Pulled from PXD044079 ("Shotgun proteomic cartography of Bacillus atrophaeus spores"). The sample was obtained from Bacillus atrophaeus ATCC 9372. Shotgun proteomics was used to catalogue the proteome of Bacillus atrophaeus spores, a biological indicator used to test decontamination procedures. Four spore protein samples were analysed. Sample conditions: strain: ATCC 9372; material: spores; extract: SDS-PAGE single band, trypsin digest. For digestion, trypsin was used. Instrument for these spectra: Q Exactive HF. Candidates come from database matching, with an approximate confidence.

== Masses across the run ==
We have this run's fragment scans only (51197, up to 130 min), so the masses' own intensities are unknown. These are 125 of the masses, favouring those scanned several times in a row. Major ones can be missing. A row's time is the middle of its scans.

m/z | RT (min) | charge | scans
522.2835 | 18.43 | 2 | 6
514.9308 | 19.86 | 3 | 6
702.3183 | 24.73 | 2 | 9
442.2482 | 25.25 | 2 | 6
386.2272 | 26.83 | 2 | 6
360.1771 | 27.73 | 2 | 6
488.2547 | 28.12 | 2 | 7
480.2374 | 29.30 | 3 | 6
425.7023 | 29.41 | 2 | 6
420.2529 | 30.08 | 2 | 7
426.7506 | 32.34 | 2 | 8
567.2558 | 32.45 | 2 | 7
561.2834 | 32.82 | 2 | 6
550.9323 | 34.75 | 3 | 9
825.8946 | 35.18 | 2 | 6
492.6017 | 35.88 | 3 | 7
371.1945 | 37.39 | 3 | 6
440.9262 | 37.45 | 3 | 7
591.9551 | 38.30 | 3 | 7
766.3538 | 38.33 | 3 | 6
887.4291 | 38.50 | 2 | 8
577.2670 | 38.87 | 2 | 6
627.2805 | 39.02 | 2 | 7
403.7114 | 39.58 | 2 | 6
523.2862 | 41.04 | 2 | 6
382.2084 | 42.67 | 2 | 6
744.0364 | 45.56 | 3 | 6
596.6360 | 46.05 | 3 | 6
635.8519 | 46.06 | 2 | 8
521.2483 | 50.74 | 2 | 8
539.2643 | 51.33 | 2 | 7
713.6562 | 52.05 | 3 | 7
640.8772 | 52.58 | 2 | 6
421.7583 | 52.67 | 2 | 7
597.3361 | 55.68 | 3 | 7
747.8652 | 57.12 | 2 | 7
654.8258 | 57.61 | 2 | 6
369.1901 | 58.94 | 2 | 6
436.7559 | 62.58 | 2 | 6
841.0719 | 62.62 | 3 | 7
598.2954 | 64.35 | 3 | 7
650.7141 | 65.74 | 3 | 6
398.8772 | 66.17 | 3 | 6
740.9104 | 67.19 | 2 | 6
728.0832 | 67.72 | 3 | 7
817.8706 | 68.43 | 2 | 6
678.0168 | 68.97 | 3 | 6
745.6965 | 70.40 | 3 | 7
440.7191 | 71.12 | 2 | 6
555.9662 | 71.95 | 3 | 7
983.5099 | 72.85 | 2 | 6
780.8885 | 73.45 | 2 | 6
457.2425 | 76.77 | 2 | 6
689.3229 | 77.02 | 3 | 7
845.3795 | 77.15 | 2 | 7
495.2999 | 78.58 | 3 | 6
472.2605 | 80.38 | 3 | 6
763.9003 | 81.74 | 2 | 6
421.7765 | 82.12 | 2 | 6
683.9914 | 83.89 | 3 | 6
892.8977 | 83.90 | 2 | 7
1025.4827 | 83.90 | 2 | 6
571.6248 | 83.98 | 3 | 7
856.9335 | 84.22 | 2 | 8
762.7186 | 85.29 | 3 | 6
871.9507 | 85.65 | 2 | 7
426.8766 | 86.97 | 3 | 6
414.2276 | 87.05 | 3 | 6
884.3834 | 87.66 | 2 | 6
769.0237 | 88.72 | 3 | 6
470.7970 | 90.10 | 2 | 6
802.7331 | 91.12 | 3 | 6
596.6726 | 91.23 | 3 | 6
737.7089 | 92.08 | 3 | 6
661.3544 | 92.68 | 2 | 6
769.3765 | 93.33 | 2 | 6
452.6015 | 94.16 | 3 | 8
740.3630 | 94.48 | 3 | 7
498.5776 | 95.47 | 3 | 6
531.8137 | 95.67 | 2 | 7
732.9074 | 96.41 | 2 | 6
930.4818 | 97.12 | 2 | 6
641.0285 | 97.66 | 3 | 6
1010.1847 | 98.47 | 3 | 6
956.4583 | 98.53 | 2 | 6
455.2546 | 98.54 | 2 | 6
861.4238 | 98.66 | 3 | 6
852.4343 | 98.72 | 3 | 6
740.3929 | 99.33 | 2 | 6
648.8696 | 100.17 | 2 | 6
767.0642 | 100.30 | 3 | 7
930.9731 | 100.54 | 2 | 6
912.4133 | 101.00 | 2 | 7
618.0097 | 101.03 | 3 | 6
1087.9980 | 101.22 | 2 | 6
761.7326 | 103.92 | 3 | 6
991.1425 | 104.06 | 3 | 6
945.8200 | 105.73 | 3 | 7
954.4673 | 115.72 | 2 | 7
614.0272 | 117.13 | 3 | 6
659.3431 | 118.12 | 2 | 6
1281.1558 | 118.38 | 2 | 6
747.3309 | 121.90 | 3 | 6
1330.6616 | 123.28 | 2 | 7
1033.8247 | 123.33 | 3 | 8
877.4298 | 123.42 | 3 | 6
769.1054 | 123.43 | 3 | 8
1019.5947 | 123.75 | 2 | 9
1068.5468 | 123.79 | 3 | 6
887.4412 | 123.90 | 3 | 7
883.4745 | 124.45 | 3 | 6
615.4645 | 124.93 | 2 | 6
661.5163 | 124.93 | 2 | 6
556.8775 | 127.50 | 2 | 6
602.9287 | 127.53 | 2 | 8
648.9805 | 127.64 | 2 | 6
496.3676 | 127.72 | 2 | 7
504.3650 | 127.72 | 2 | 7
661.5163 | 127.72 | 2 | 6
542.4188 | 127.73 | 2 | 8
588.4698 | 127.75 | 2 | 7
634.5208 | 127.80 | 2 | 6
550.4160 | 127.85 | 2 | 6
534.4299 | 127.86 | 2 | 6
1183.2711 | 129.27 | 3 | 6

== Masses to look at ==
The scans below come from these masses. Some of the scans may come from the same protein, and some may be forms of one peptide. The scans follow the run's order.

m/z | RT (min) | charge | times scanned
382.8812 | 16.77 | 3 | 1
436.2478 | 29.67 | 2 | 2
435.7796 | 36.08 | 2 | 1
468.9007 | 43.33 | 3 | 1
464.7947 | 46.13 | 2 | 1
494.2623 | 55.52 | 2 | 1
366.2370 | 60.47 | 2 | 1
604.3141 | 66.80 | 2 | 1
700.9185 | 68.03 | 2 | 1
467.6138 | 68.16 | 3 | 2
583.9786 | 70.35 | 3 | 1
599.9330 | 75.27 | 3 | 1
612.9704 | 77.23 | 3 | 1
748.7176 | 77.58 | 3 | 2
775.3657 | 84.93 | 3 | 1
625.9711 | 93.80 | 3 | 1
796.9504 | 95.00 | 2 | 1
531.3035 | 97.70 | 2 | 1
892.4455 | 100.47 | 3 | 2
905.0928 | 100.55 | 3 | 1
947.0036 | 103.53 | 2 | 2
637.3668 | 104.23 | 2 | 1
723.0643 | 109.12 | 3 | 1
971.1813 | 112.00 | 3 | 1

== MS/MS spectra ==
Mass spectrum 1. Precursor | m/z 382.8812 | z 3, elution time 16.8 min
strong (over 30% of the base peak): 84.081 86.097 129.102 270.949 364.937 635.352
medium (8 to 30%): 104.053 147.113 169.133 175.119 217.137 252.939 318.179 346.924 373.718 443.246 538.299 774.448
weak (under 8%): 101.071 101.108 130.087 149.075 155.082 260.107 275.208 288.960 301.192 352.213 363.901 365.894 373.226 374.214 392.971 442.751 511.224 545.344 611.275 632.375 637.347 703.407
Proposed peptide: IMQAASGNVKK 0.99
Assignments: {"147.113": "y1+", "275.208": "y2+", "545.344": "y5+", "632.375": "y6+", "703.407": "y7+", "352.213": "y7++", "774.448": "y8+", "129.102": "y1-H2O+", "130.087": "y1-NH3+", "442.751": "y9-H2O++", "443.246": "y9-NH3++", "217.137": "a2+", "84.081": "imm. K-NH3", "86.097": "imm. L/I", "101.071": "imm. Q", "101.108": "imm. K", "104.053": "imm. M"}

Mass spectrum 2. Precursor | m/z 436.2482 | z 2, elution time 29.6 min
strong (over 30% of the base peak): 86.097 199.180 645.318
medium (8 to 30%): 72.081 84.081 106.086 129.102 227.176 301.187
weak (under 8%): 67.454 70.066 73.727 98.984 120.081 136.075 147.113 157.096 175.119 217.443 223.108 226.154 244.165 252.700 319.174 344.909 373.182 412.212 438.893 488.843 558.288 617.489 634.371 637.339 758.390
Proposed peptide: LLSEQGPK 0.99
Assignments: {"147.113": "y1+", "244.165": "y2+", "301.187": "y3+", "558.288": "y5+", "645.318": "y6+", "227.176": "b2+", "129.102": "y1-H2O+", "226.154": "y2-H2O+", "199.180": "a2+", "70.066": "imm. P", "84.081": "imm. K-NH3", "86.097": "imm. L/I"}

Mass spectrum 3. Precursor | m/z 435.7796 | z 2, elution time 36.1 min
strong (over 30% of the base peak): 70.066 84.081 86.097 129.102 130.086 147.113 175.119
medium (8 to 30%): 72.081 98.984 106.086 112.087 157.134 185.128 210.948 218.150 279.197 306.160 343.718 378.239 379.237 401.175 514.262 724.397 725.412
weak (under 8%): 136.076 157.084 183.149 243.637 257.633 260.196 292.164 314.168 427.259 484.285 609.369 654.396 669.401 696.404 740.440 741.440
Proposed peptide: IAELIRR 0.99
Assignments: {"175.119": "y1+", "279.197": "y4++", "343.718": "y5++", "379.237": "y6++", "185.128": "b2+", "314.168": "b3+", "427.259": "b4+", "669.401": "y5-NH3+", "740.440": "y6-NH3+", "157.134": "a2+", "86.097": "imm. L/I", "112.087": "imm. R-NH3"}

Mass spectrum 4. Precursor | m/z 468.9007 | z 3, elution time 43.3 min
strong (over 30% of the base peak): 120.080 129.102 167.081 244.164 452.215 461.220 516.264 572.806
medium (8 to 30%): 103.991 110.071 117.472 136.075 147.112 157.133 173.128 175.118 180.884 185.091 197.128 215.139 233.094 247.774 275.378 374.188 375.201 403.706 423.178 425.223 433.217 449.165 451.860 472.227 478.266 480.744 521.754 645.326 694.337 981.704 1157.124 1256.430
Proposed peptide: EMLANVSAEERR 0.90
Assignments: {"175.118": "y1+", "374.188": "y6++", "480.744": "y8++", "516.264": "y9++", "572.806": "y10++", "472.227": "y8-NH3++", "233.094": "a2+"}

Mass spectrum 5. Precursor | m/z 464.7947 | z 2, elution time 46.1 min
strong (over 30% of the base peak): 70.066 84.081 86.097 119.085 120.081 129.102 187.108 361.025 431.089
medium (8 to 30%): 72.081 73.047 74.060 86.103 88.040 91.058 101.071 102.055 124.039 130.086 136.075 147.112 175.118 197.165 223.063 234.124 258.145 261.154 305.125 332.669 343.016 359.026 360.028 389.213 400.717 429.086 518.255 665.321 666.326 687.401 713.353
Proposed peptide: KIALELGGK 0.90
Assignments: {"147.112": "y1+", "261.154": "y3+", "687.401": "y7+", "129.102": "y1-H2O+", "130.086": "y1-NH3+", "187.108": "y2-NH3+", "84.081": "imm. K-NH3", "86.097": "imm. L/I", "102.055": "imm. E"}

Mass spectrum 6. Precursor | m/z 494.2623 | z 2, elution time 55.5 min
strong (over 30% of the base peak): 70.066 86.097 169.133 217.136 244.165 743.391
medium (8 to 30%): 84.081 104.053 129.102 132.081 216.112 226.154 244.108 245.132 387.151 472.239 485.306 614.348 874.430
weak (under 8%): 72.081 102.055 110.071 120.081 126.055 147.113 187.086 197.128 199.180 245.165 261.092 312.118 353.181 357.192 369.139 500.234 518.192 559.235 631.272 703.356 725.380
Proposed peptide: LMEEAGIPK 0.99
Assignments: {"147.113": "y1+", "244.165": "y2+", "485.306": "y5+", "614.348": "y6+", "743.391": "y7+", "874.430": "y8+", "245.132": "b2+", "631.272": "b6+", "129.102": "y1-H2O+", "226.154": "y2-H2O+", "725.380": "y7-H2O+", "217.136": "a2+", "261.092": "int ME", "387.151": "int EEAG", "70.066": "imm. P", "84.081": "imm. K-NH3", "86.097": "imm. L/I", "102.055": "imm. E", "104.053": "imm. M"}

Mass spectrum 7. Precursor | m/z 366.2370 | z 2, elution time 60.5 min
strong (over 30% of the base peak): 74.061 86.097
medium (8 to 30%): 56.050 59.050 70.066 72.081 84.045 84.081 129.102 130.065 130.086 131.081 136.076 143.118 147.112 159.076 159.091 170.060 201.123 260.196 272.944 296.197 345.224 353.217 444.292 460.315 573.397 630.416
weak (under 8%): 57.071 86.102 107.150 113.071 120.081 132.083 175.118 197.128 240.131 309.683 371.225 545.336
Proposed peptide: TGLSLIK 0.99
Assignments: {"147.112": "y1+", "260.196": "y2+", "460.315": "y4+", "573.397": "y5+", "630.416": "y6+", "159.076": "b2+", "129.102": "y1-H2O+", "130.086": "y1-NH3+", "74.061": "a1+", "131.081": "a2+", "201.123": "int LS", "371.225": "int GLSL", "84.081": "imm. K-NH3", "86.097": "imm. L/I", "132.083": "a2+ isotope"}

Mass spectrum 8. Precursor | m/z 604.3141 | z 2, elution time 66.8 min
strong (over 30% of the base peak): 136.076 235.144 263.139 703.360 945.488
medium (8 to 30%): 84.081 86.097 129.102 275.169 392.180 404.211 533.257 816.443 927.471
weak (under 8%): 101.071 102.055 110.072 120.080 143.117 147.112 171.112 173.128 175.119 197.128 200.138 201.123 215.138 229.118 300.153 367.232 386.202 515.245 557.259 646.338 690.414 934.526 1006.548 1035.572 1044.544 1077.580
Proposed peptide: YVEIGIEEGAK 0.99
Assignments: {"147.112": "y1+", "275.169": "y3+", "404.211": "y4+", "533.257": "y5+", "646.338": "y6+", "703.360": "y7+", "816.443": "y8+", "945.488": "y9+", "1044.544": "y10+", "263.139": "b2+", "392.180": "b3+", "129.102": "y1-H2O+", "200.138": "y2-H2O+", "201.123": "y2-NH3+", "386.202": "y4-H2O+", "515.245": "y5-H2O+", "927.471": "y9-H2O+", "235.144": "a2+", "143.117": "int IG-CO", "171.112": "int IG", "229.118": "int VE", "300.153": "int EIG", "84.081": "imm. K-NH3", "86.097": "imm. L/I", "102.055": "imm. E", "136.076": "imm. Y"}

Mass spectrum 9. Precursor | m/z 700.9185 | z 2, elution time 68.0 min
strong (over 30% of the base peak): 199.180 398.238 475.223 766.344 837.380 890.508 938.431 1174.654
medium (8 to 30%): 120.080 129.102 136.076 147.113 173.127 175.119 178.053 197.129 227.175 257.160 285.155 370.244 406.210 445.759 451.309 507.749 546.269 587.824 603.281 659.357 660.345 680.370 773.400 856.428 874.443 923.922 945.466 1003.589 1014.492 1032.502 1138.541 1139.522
Proposed peptide: IIGGGLPIGAYGGKK 0.90
Assignments: {"147.113": "y1+", "680.370": "y7+", "890.508": "y9+", "445.759": "y9++", "1003.589": "y10+", "1174.654": "y13+", "227.175": "b2+", "398.238": "b5+", "129.102": "y1-H2O+", "199.180": "a2+", "370.244": "a5+", "285.155": "int IGGG", "406.210": "int YGGK", "136.076": "imm. Y"}

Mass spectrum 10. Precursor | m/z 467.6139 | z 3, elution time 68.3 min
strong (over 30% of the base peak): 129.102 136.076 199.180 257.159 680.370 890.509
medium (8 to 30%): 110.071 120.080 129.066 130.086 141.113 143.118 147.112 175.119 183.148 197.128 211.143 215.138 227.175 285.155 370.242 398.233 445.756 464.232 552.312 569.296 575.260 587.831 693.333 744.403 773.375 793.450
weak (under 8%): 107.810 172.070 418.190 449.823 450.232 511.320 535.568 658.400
The same neutral mass as scan 9, at another charge and at about the same time. Recurring here: scan 9's b2+, b5+, y1+, y7+, y9+ and y9++.
Proposed peptide: IIGGGLPIGAYGGKK 0.99
Assignments: {"147.112": "y1+", "552.312": "y5+", "680.370": "y7+", "793.450": "y8+", "890.509": "y9+", "445.756": "y9++", "587.831": "y13++", "227.175": "b2+", "398.233": "b5+", "511.320": "b6+", "129.102": "y1-H2O+", "130.086": "y1-NH3+", "199.180": "a2+", "370.242": "a5+", "129.066": "int GA", "172.070": "int GGG", "183.148": "int LP-CO", "211.143": "int LP", "285.155": "int IGGG", "136.076": "imm. Y"}

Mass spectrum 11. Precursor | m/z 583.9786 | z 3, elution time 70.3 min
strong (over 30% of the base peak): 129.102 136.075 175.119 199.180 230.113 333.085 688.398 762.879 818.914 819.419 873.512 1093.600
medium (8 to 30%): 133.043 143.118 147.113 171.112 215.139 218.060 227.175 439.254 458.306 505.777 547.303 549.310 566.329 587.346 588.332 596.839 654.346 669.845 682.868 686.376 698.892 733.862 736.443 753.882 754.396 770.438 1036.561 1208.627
Proposed peptide: IGLEEYTEVKHIYR 0.90
Assignments: {"175.119": "y1+", "588.332": "y4+", "1208.627": "y9+", "733.862": "y11++", "818.914": "y13++", "171.112": "b2+", "143.118": "a2+", "136.075": "imm. Y", "819.419": "y13++ isotope"}

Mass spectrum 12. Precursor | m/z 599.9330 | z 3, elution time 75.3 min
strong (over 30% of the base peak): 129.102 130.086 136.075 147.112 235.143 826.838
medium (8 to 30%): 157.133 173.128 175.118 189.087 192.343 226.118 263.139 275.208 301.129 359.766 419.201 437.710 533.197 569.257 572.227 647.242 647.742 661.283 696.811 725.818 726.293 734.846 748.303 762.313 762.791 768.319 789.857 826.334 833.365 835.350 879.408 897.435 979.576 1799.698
Proposed peptide: unknown

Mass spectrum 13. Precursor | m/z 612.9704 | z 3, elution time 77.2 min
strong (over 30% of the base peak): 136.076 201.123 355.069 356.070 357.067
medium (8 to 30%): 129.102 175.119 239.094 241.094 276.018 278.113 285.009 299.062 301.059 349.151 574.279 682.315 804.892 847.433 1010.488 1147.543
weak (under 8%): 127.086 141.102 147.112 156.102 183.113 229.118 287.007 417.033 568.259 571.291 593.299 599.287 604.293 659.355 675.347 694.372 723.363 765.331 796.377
Proposed peptide: DIYNALHYTAYEHVK 0.99
Assignments: {"147.112": "y1+", "675.347": "y5+", "847.433": "y7+", "1010.488": "y8+", "1147.543": "y9+", "574.279": "y9++", "723.363": "y12++", "804.892": "y13++", "229.118": "b2+", "796.377": "b13++", "129.102": "y1-H2O+", "201.123": "a2+", "278.113": "int YN", "349.151": "int YNA", "136.076": "imm. Y"}

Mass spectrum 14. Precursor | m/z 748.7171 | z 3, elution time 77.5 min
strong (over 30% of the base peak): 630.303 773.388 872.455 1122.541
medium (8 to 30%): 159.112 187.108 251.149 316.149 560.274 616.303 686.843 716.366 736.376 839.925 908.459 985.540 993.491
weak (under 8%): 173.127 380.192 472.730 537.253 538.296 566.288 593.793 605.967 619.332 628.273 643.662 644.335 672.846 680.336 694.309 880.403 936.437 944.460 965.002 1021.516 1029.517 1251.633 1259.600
Proposed peptide: SVELHNEALEHIVGGVNSPSR 0.99
Assignments: {"560.274": "y5+", "716.366": "y7+", "773.388": "y8+", "872.455": "y9+", "985.540": "y10+", "1251.633": "y12+", "839.925": "y16++", "908.459": "y17++", "965.002": "y18++", "643.662": "y18+++", "1029.517": "y19++", "187.108": "b2+", "316.149": "b3+", "566.288": "b5+", "680.336": "b6+", "880.403": "b8+", "993.491": "b9+", "1122.541": "b10+", "1259.600": "b11+", "630.303": "b11++", "686.843": "b12++", "736.376": "b13++", "159.112": "a2+", "538.296": "a5+", "251.149": "int LH", "380.192": "int ELH"}

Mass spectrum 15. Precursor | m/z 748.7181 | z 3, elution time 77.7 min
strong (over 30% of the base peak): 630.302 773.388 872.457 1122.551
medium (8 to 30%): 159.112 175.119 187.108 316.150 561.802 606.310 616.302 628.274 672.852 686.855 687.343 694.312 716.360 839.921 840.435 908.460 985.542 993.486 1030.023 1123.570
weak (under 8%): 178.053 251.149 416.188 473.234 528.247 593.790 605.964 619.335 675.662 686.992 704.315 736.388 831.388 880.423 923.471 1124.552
The same precursor as scan 14 and at about the same time. Shared peaks include scan 14's b12++, b13++, y7+, y8+, y9+, y10+, y16++ and y17++.
Proposed peptide: SVELHNEALEHIVGGVNSPSR 0.99
Assignments: {"175.119": "y1+", "716.360": "y7+", "773.388": "y8+", "872.457": "y9+", "985.542": "y10+", "561.802": "y11++", "839.921": "y16++", "908.460": "y17++", "187.108": "b2+", "316.150": "b3+", "880.423": "b8+", "993.486": "b9+", "1122.551": "b10+", "630.302": "b11++", "686.855": "b12++", "736.388": "b13++", "159.112": "a2+", "251.149": "int LH"}

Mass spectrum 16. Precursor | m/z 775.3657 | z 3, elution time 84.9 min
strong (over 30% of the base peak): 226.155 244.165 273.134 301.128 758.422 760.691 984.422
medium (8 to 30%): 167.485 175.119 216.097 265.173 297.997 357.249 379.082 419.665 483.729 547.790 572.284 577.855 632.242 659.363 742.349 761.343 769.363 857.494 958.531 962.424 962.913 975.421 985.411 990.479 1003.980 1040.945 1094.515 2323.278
Proposed peptide: no reliable match

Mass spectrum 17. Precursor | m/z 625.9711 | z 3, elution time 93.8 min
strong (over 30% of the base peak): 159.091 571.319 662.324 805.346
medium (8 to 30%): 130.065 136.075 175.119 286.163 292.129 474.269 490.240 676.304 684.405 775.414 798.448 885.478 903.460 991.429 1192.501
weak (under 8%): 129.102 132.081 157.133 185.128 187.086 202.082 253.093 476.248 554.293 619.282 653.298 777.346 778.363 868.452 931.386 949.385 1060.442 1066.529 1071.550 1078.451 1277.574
Proposed peptide: RAFDEGEWSNLPGLER 0.99
Assignments: {"175.119": "y1+", "474.269": "y4+", "571.319": "y5+", "286.163": "y5++", "684.405": "y6+", "798.448": "y7+", "885.478": "y8+", "1071.550": "y9+", "490.240": "b4+", "619.282": "b5+", "676.304": "b6+", "805.346": "b7+", "991.429": "b8+", "1078.451": "b9+", "1192.501": "b10+", "653.298": "b11++", "554.293": "y5-NH3+", "868.452": "y8-NH3+", "1060.442": "b9-H2O+", "778.363": "b14-NH3++", "202.082": "int SN", "159.091": "imm. W"}

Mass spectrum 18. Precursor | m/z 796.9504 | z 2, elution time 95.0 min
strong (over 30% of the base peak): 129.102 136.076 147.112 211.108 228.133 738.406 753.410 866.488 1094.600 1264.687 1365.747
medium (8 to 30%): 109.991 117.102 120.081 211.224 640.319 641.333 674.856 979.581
Proposed peptide: VQTGIDILLSDYKK 0.99
Assignments: {"147.112": "y1+", "640.319": "y5+", "753.410": "y6+", "866.488": "y7+", "979.581": "y8+", "1094.600": "y9+", "1264.687": "y11+", "1365.747": "y12+", "228.133": "b2+", "129.102": "y1-H2O+", "674.856": "y12-NH3++", "738.406": "y13-H2O++", "211.108": "b2-NH3+", "136.076": "imm. Y"}

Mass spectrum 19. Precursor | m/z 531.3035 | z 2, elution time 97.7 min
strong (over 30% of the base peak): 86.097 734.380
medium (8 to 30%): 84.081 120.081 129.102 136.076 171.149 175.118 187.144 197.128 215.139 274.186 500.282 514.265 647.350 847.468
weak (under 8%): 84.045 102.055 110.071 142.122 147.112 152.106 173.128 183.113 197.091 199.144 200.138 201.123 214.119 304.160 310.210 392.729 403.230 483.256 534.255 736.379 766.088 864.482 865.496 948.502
Proposed peptide: LTLSFPEVR 0.99
Assignments: {"175.118": "y1+", "274.186": "y2+", "403.230": "y3+", "500.282": "y4+", "647.350": "y5+", "734.380": "y6+", "847.468": "y7+", "215.139": "b2+", "483.256": "y4-NH3+", "197.128": "b2-H2O+", "310.210": "b3-H2O+", "187.144": "a2+", "173.128": "int LS-CO", "183.113": "int LS-H2O", "201.123": "int LS", "84.045": "imm. E-H2O", "86.097": "imm. L/I", "102.055": "imm. E", "120.081": "imm. F"}

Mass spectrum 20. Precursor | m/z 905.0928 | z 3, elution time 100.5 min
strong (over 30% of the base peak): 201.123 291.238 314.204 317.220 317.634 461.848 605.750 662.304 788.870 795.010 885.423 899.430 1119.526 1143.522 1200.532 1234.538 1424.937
Proposed peptide: SIINPFNQEEIATVSEGEREDAVK with a calcium ion in place of two protons (+37.947 Da); the site is not settled 0.40
Assignments: {"317.220": "y3+", "1119.526": "y10+", "1143.522": "y20++", "1200.532": "y21++", "201.123": "b2+", "314.204": "b3+", "1234.538": "b22++", "899.430": "parent-NH3+++"}

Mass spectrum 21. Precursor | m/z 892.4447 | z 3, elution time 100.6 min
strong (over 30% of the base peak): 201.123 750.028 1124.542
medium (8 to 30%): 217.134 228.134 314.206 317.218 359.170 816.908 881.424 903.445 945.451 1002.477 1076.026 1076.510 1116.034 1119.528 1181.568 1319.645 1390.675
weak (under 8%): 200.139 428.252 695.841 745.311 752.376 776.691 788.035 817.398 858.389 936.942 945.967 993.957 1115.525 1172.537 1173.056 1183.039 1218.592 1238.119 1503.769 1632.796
Proposed peptide: SIINPFNQEEIATVSEGEREDAVK 0.99
Assignments: {"317.218": "y3+", "903.445": "y8+", "1119.528": "y10+", "1218.592": "y11+", "1319.645": "y12+", "1390.675": "y13+", "695.841": "y13++", "1503.769": "y14+", "752.376": "y14++", "1632.796": "y15+", "816.908": "y15++", "881.424": "y16++", "945.451": "y17++", "1002.477": "y18++", "1076.026": "y19++", "1124.542": "y20++", "1181.568": "y21++", "1238.119": "y22++", "201.123": "b2+", "314.206": "b3+", "428.252": "b4+", "1172.537": "b10+", "936.942": "y17-NH3++", "993.957": "y18-NH3++", "1115.525": "y20-H2O++", "1116.034": "y20-NH3++", "1173.056": "y21-NH3++", "200.139": "int IN-CO", "228.134": "int IN", "359.170": "int NPF", "745.311": "int PFNQEE"}

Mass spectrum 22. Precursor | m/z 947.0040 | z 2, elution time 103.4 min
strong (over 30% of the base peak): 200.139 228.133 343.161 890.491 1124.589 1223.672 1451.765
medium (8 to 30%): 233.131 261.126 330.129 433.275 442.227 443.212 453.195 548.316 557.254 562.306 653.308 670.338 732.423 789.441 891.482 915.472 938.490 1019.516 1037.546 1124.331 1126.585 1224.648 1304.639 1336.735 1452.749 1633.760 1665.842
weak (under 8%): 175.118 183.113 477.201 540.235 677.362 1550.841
Proposed peptide: NIDVDLVSFTGGIETGKK 0.99
Assignments: {"433.275": "y4+", "732.423": "y7+", "789.441": "y8+", "890.491": "y9+", "1037.546": "y10+", "1124.589": "y11+", "1223.672": "y12+", "1336.735": "y13+", "1451.765": "y14+", "1550.841": "y15+", "1665.842": "y16+", "228.133": "b2+", "343.161": "b3+", "442.227": "b4+", "557.254": "b5+", "670.338": "b6+", "540.235": "b5-NH3+", "653.308": "b6-NH3+", "200.139": "a2+", "938.490": "parent-NH3++", "330.129": "int DVD", "443.212": "int IDVD"}
Looks chimeric with: M[Oxidation]LSEIGEVENVEPYIR, charge 2, m/z 947.47; its peaks: y1+ 175.118, b2+ 261.126, b4+ 477.201, y4+ 548.316, y5+ 677.362, y8+ 1019.516, y11+ 1304.639

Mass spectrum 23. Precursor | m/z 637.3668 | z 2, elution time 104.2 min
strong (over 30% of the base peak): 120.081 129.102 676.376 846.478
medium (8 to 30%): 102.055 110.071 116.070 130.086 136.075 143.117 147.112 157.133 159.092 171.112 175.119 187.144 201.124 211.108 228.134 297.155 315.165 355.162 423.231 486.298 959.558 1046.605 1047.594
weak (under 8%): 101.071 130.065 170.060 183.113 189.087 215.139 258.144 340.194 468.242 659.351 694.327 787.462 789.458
Proposed peptide: LNSLGLPGVTFR 0.99
Assignments: {"175.119": "y1+", "423.231": "y3+", "676.376": "y6+", "789.458": "y7+", "846.478": "y8+", "959.558": "y9+", "1046.605": "y10+", "228.134": "b2+", "315.165": "b3+", "659.351": "y6-NH3+", "211.108": "b2-NH3+", "297.155": "b3-H2O+", "468.242": "b5-NH3+", "143.117": "int LG-CO", "171.112": "int LG", "183.113": "int SL-H2O", "201.124": "int SL", "258.144": "int SLG", "120.081": "imm. F"}

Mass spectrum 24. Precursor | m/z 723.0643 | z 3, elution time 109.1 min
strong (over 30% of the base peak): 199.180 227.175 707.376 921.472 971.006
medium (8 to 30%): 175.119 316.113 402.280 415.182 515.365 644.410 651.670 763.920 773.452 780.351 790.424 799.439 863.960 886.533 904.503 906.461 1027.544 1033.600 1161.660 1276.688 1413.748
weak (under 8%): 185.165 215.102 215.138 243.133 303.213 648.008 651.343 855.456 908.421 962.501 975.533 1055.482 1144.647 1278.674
Proposed peptide: LLVDEAIHDQFLEEIVKR 0.99
Assignments: {"175.119": "y1+", "303.213": "y2+", "402.280": "y3+", "515.365": "y4+", "644.410": "y5+", "773.452": "y6+", "886.533": "y7+", "1033.600": "y8+", "1161.660": "y9+", "1276.688": "y10+", "1413.748": "y11+", "707.376": "y11++", "763.920": "y12++", "799.439": "y13++", "863.960": "y14++", "921.472": "y15++", "971.006": "y16++", "1027.544": "y17++", "227.175": "b2+", "962.501": "y16-NH3++", "199.180": "a2+", "215.102": "int VD", "215.138": "int LE-CO", "243.133": "int LE", "316.113": "int DEA", "415.182": "int VDEA"}

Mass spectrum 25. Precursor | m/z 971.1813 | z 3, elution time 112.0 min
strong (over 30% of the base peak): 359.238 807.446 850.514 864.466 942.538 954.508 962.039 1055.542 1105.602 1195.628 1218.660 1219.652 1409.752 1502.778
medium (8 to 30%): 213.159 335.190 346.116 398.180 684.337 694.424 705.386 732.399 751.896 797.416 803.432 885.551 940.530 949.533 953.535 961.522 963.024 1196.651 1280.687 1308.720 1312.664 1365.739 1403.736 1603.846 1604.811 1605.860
Proposed peptide: VVREPIGVC[Carbamidomethyl]GQITPWNYPLLQASWK 0.90
Assignments: {"732.399": "y6+", "942.538": "y8+", "1105.602": "y9+", "1219.652": "y10+", "1502.778": "y12+", "751.896": "y12++", "1603.846": "y13+", "694.424": "b6+", "850.514": "b8+", "1195.628": "b11+", "1308.720": "b12+", "1409.752": "b13+", "705.386": "b13++", "346.116": "int C[Carbamidomethyl]GQ", "398.180": "int PWN"}

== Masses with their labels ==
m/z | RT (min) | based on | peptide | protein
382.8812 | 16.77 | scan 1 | IMQAASGNVKK | Betaine-aldehyde dehydrogenase (A0ABM5M0A5)
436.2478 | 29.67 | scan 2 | LLSEQGPK | Transcriptional regulator (MarR family) protein (A0ABM5LXL1)
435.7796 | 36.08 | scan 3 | IAELIRR | Betaine-aldehyde dehydrogenase (A0ABM5M0A5)
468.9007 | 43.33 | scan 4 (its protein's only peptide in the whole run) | EMLANVSAEERR | MarR family transcriptional regulator (A0ABM5LTK9) (rests on one peptide)
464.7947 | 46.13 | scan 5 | KIALELGGK | Betaine-aldehyde dehydrogenase (A0ABM5M0A5)
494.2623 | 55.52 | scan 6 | LMEEAGIPK | Betaine-aldehyde dehydrogenase (A0ABM5M0A5)
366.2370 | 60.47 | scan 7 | TGLSLIK | DUF1343 domain-containing protein (A0ABM5M3P3)
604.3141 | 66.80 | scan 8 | YVEIGIEEGAK | Betaine-aldehyde dehydrogenase (A0ABM5M0A5)
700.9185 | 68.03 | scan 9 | IIGGGLPIGAYGGKK | hemL
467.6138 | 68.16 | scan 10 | IIGGGLPIGAYGGKK | hemL
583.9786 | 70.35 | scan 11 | IGLEEYTEVKHIYR | Betaine-aldehyde dehydrogenase (A0ABM5M0A5)
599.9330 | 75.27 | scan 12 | unassigned | -
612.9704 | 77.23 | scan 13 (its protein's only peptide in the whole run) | DIYNALHYTAYEHVK | ung (rests on one peptide)
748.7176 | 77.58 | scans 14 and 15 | SVELHNEALEHIVGGVNSPSR | hemL
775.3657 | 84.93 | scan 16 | unassigned | -
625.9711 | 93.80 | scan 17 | RAFDEGEWSNLPGLER | Betaine-aldehyde dehydrogenase (A0ABM5M0A5)
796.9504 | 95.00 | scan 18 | VQTGIDILLSDYKK | DUF1343 domain-containing protein (A0ABM5M3P3)
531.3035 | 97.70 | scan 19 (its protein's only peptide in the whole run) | LTLSFPEVR | pyrE (rests on one peptide)
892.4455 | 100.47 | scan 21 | SIINPFNQEEIATVSEGEREDAVK | Betaine-aldehyde dehydrogenase (A0ABM5M0A5)
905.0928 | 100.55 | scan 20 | SIINPFNQEEIATVSEGEREDAVK with a calcium ion in place of two protons (+37.947 Da); the site is not settled (only a guess) | Betaine-aldehyde dehydrogenase (A0ABM5M0A5), if the peptide is right
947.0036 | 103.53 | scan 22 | NIDVDLVSFTGGIETGKK | Betaine-aldehyde dehydrogenase (A0ABM5M0A5)
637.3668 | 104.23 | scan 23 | LNSLGLPGVTFR | DUF1343 domain-containing protein (A0ABM5M3P3)
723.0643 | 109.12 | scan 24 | LLVDEAIHDQFLEEIVKR | Betaine-aldehyde dehydrogenase (A0ABM5M0A5)
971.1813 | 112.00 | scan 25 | VVREPIGVC[Carbamidomethyl]GQITPWNYPLLQASWK | Betaine-aldehyde dehydrogenase (A0ABM5M0A5)

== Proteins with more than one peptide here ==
- Scans 1, 3, 5, 6, 8, 11, 17, 21, 22, 24 and 25: 11 peptides of Betaine-aldehyde dehydrogenase (BATR1942_13345, A0ABM5M0A5). These scans cover residues 21-44, 51-66, 73-79, 136-160, 189-197, 217-253, 289-306, 337-347 and 465-478 of its 490 residues. Scan 20 may belong here too.
- Scans 7, 18 and 23: 3 peptides of DUF1343 domain-containing protein (BATR1942_19465, A0ABM5M3P3). These scans cover residues 37-50, 302-313 and 347-353 of its 414 residues.
- Scans 9, 10, 14 and 15: 2 peptides of Glutamate-1-semialdehyde 2,1-aminomutase (hemL, A0ABM5LUE2). These scans cover residues 5-25 and 268-282 of its 429 residues.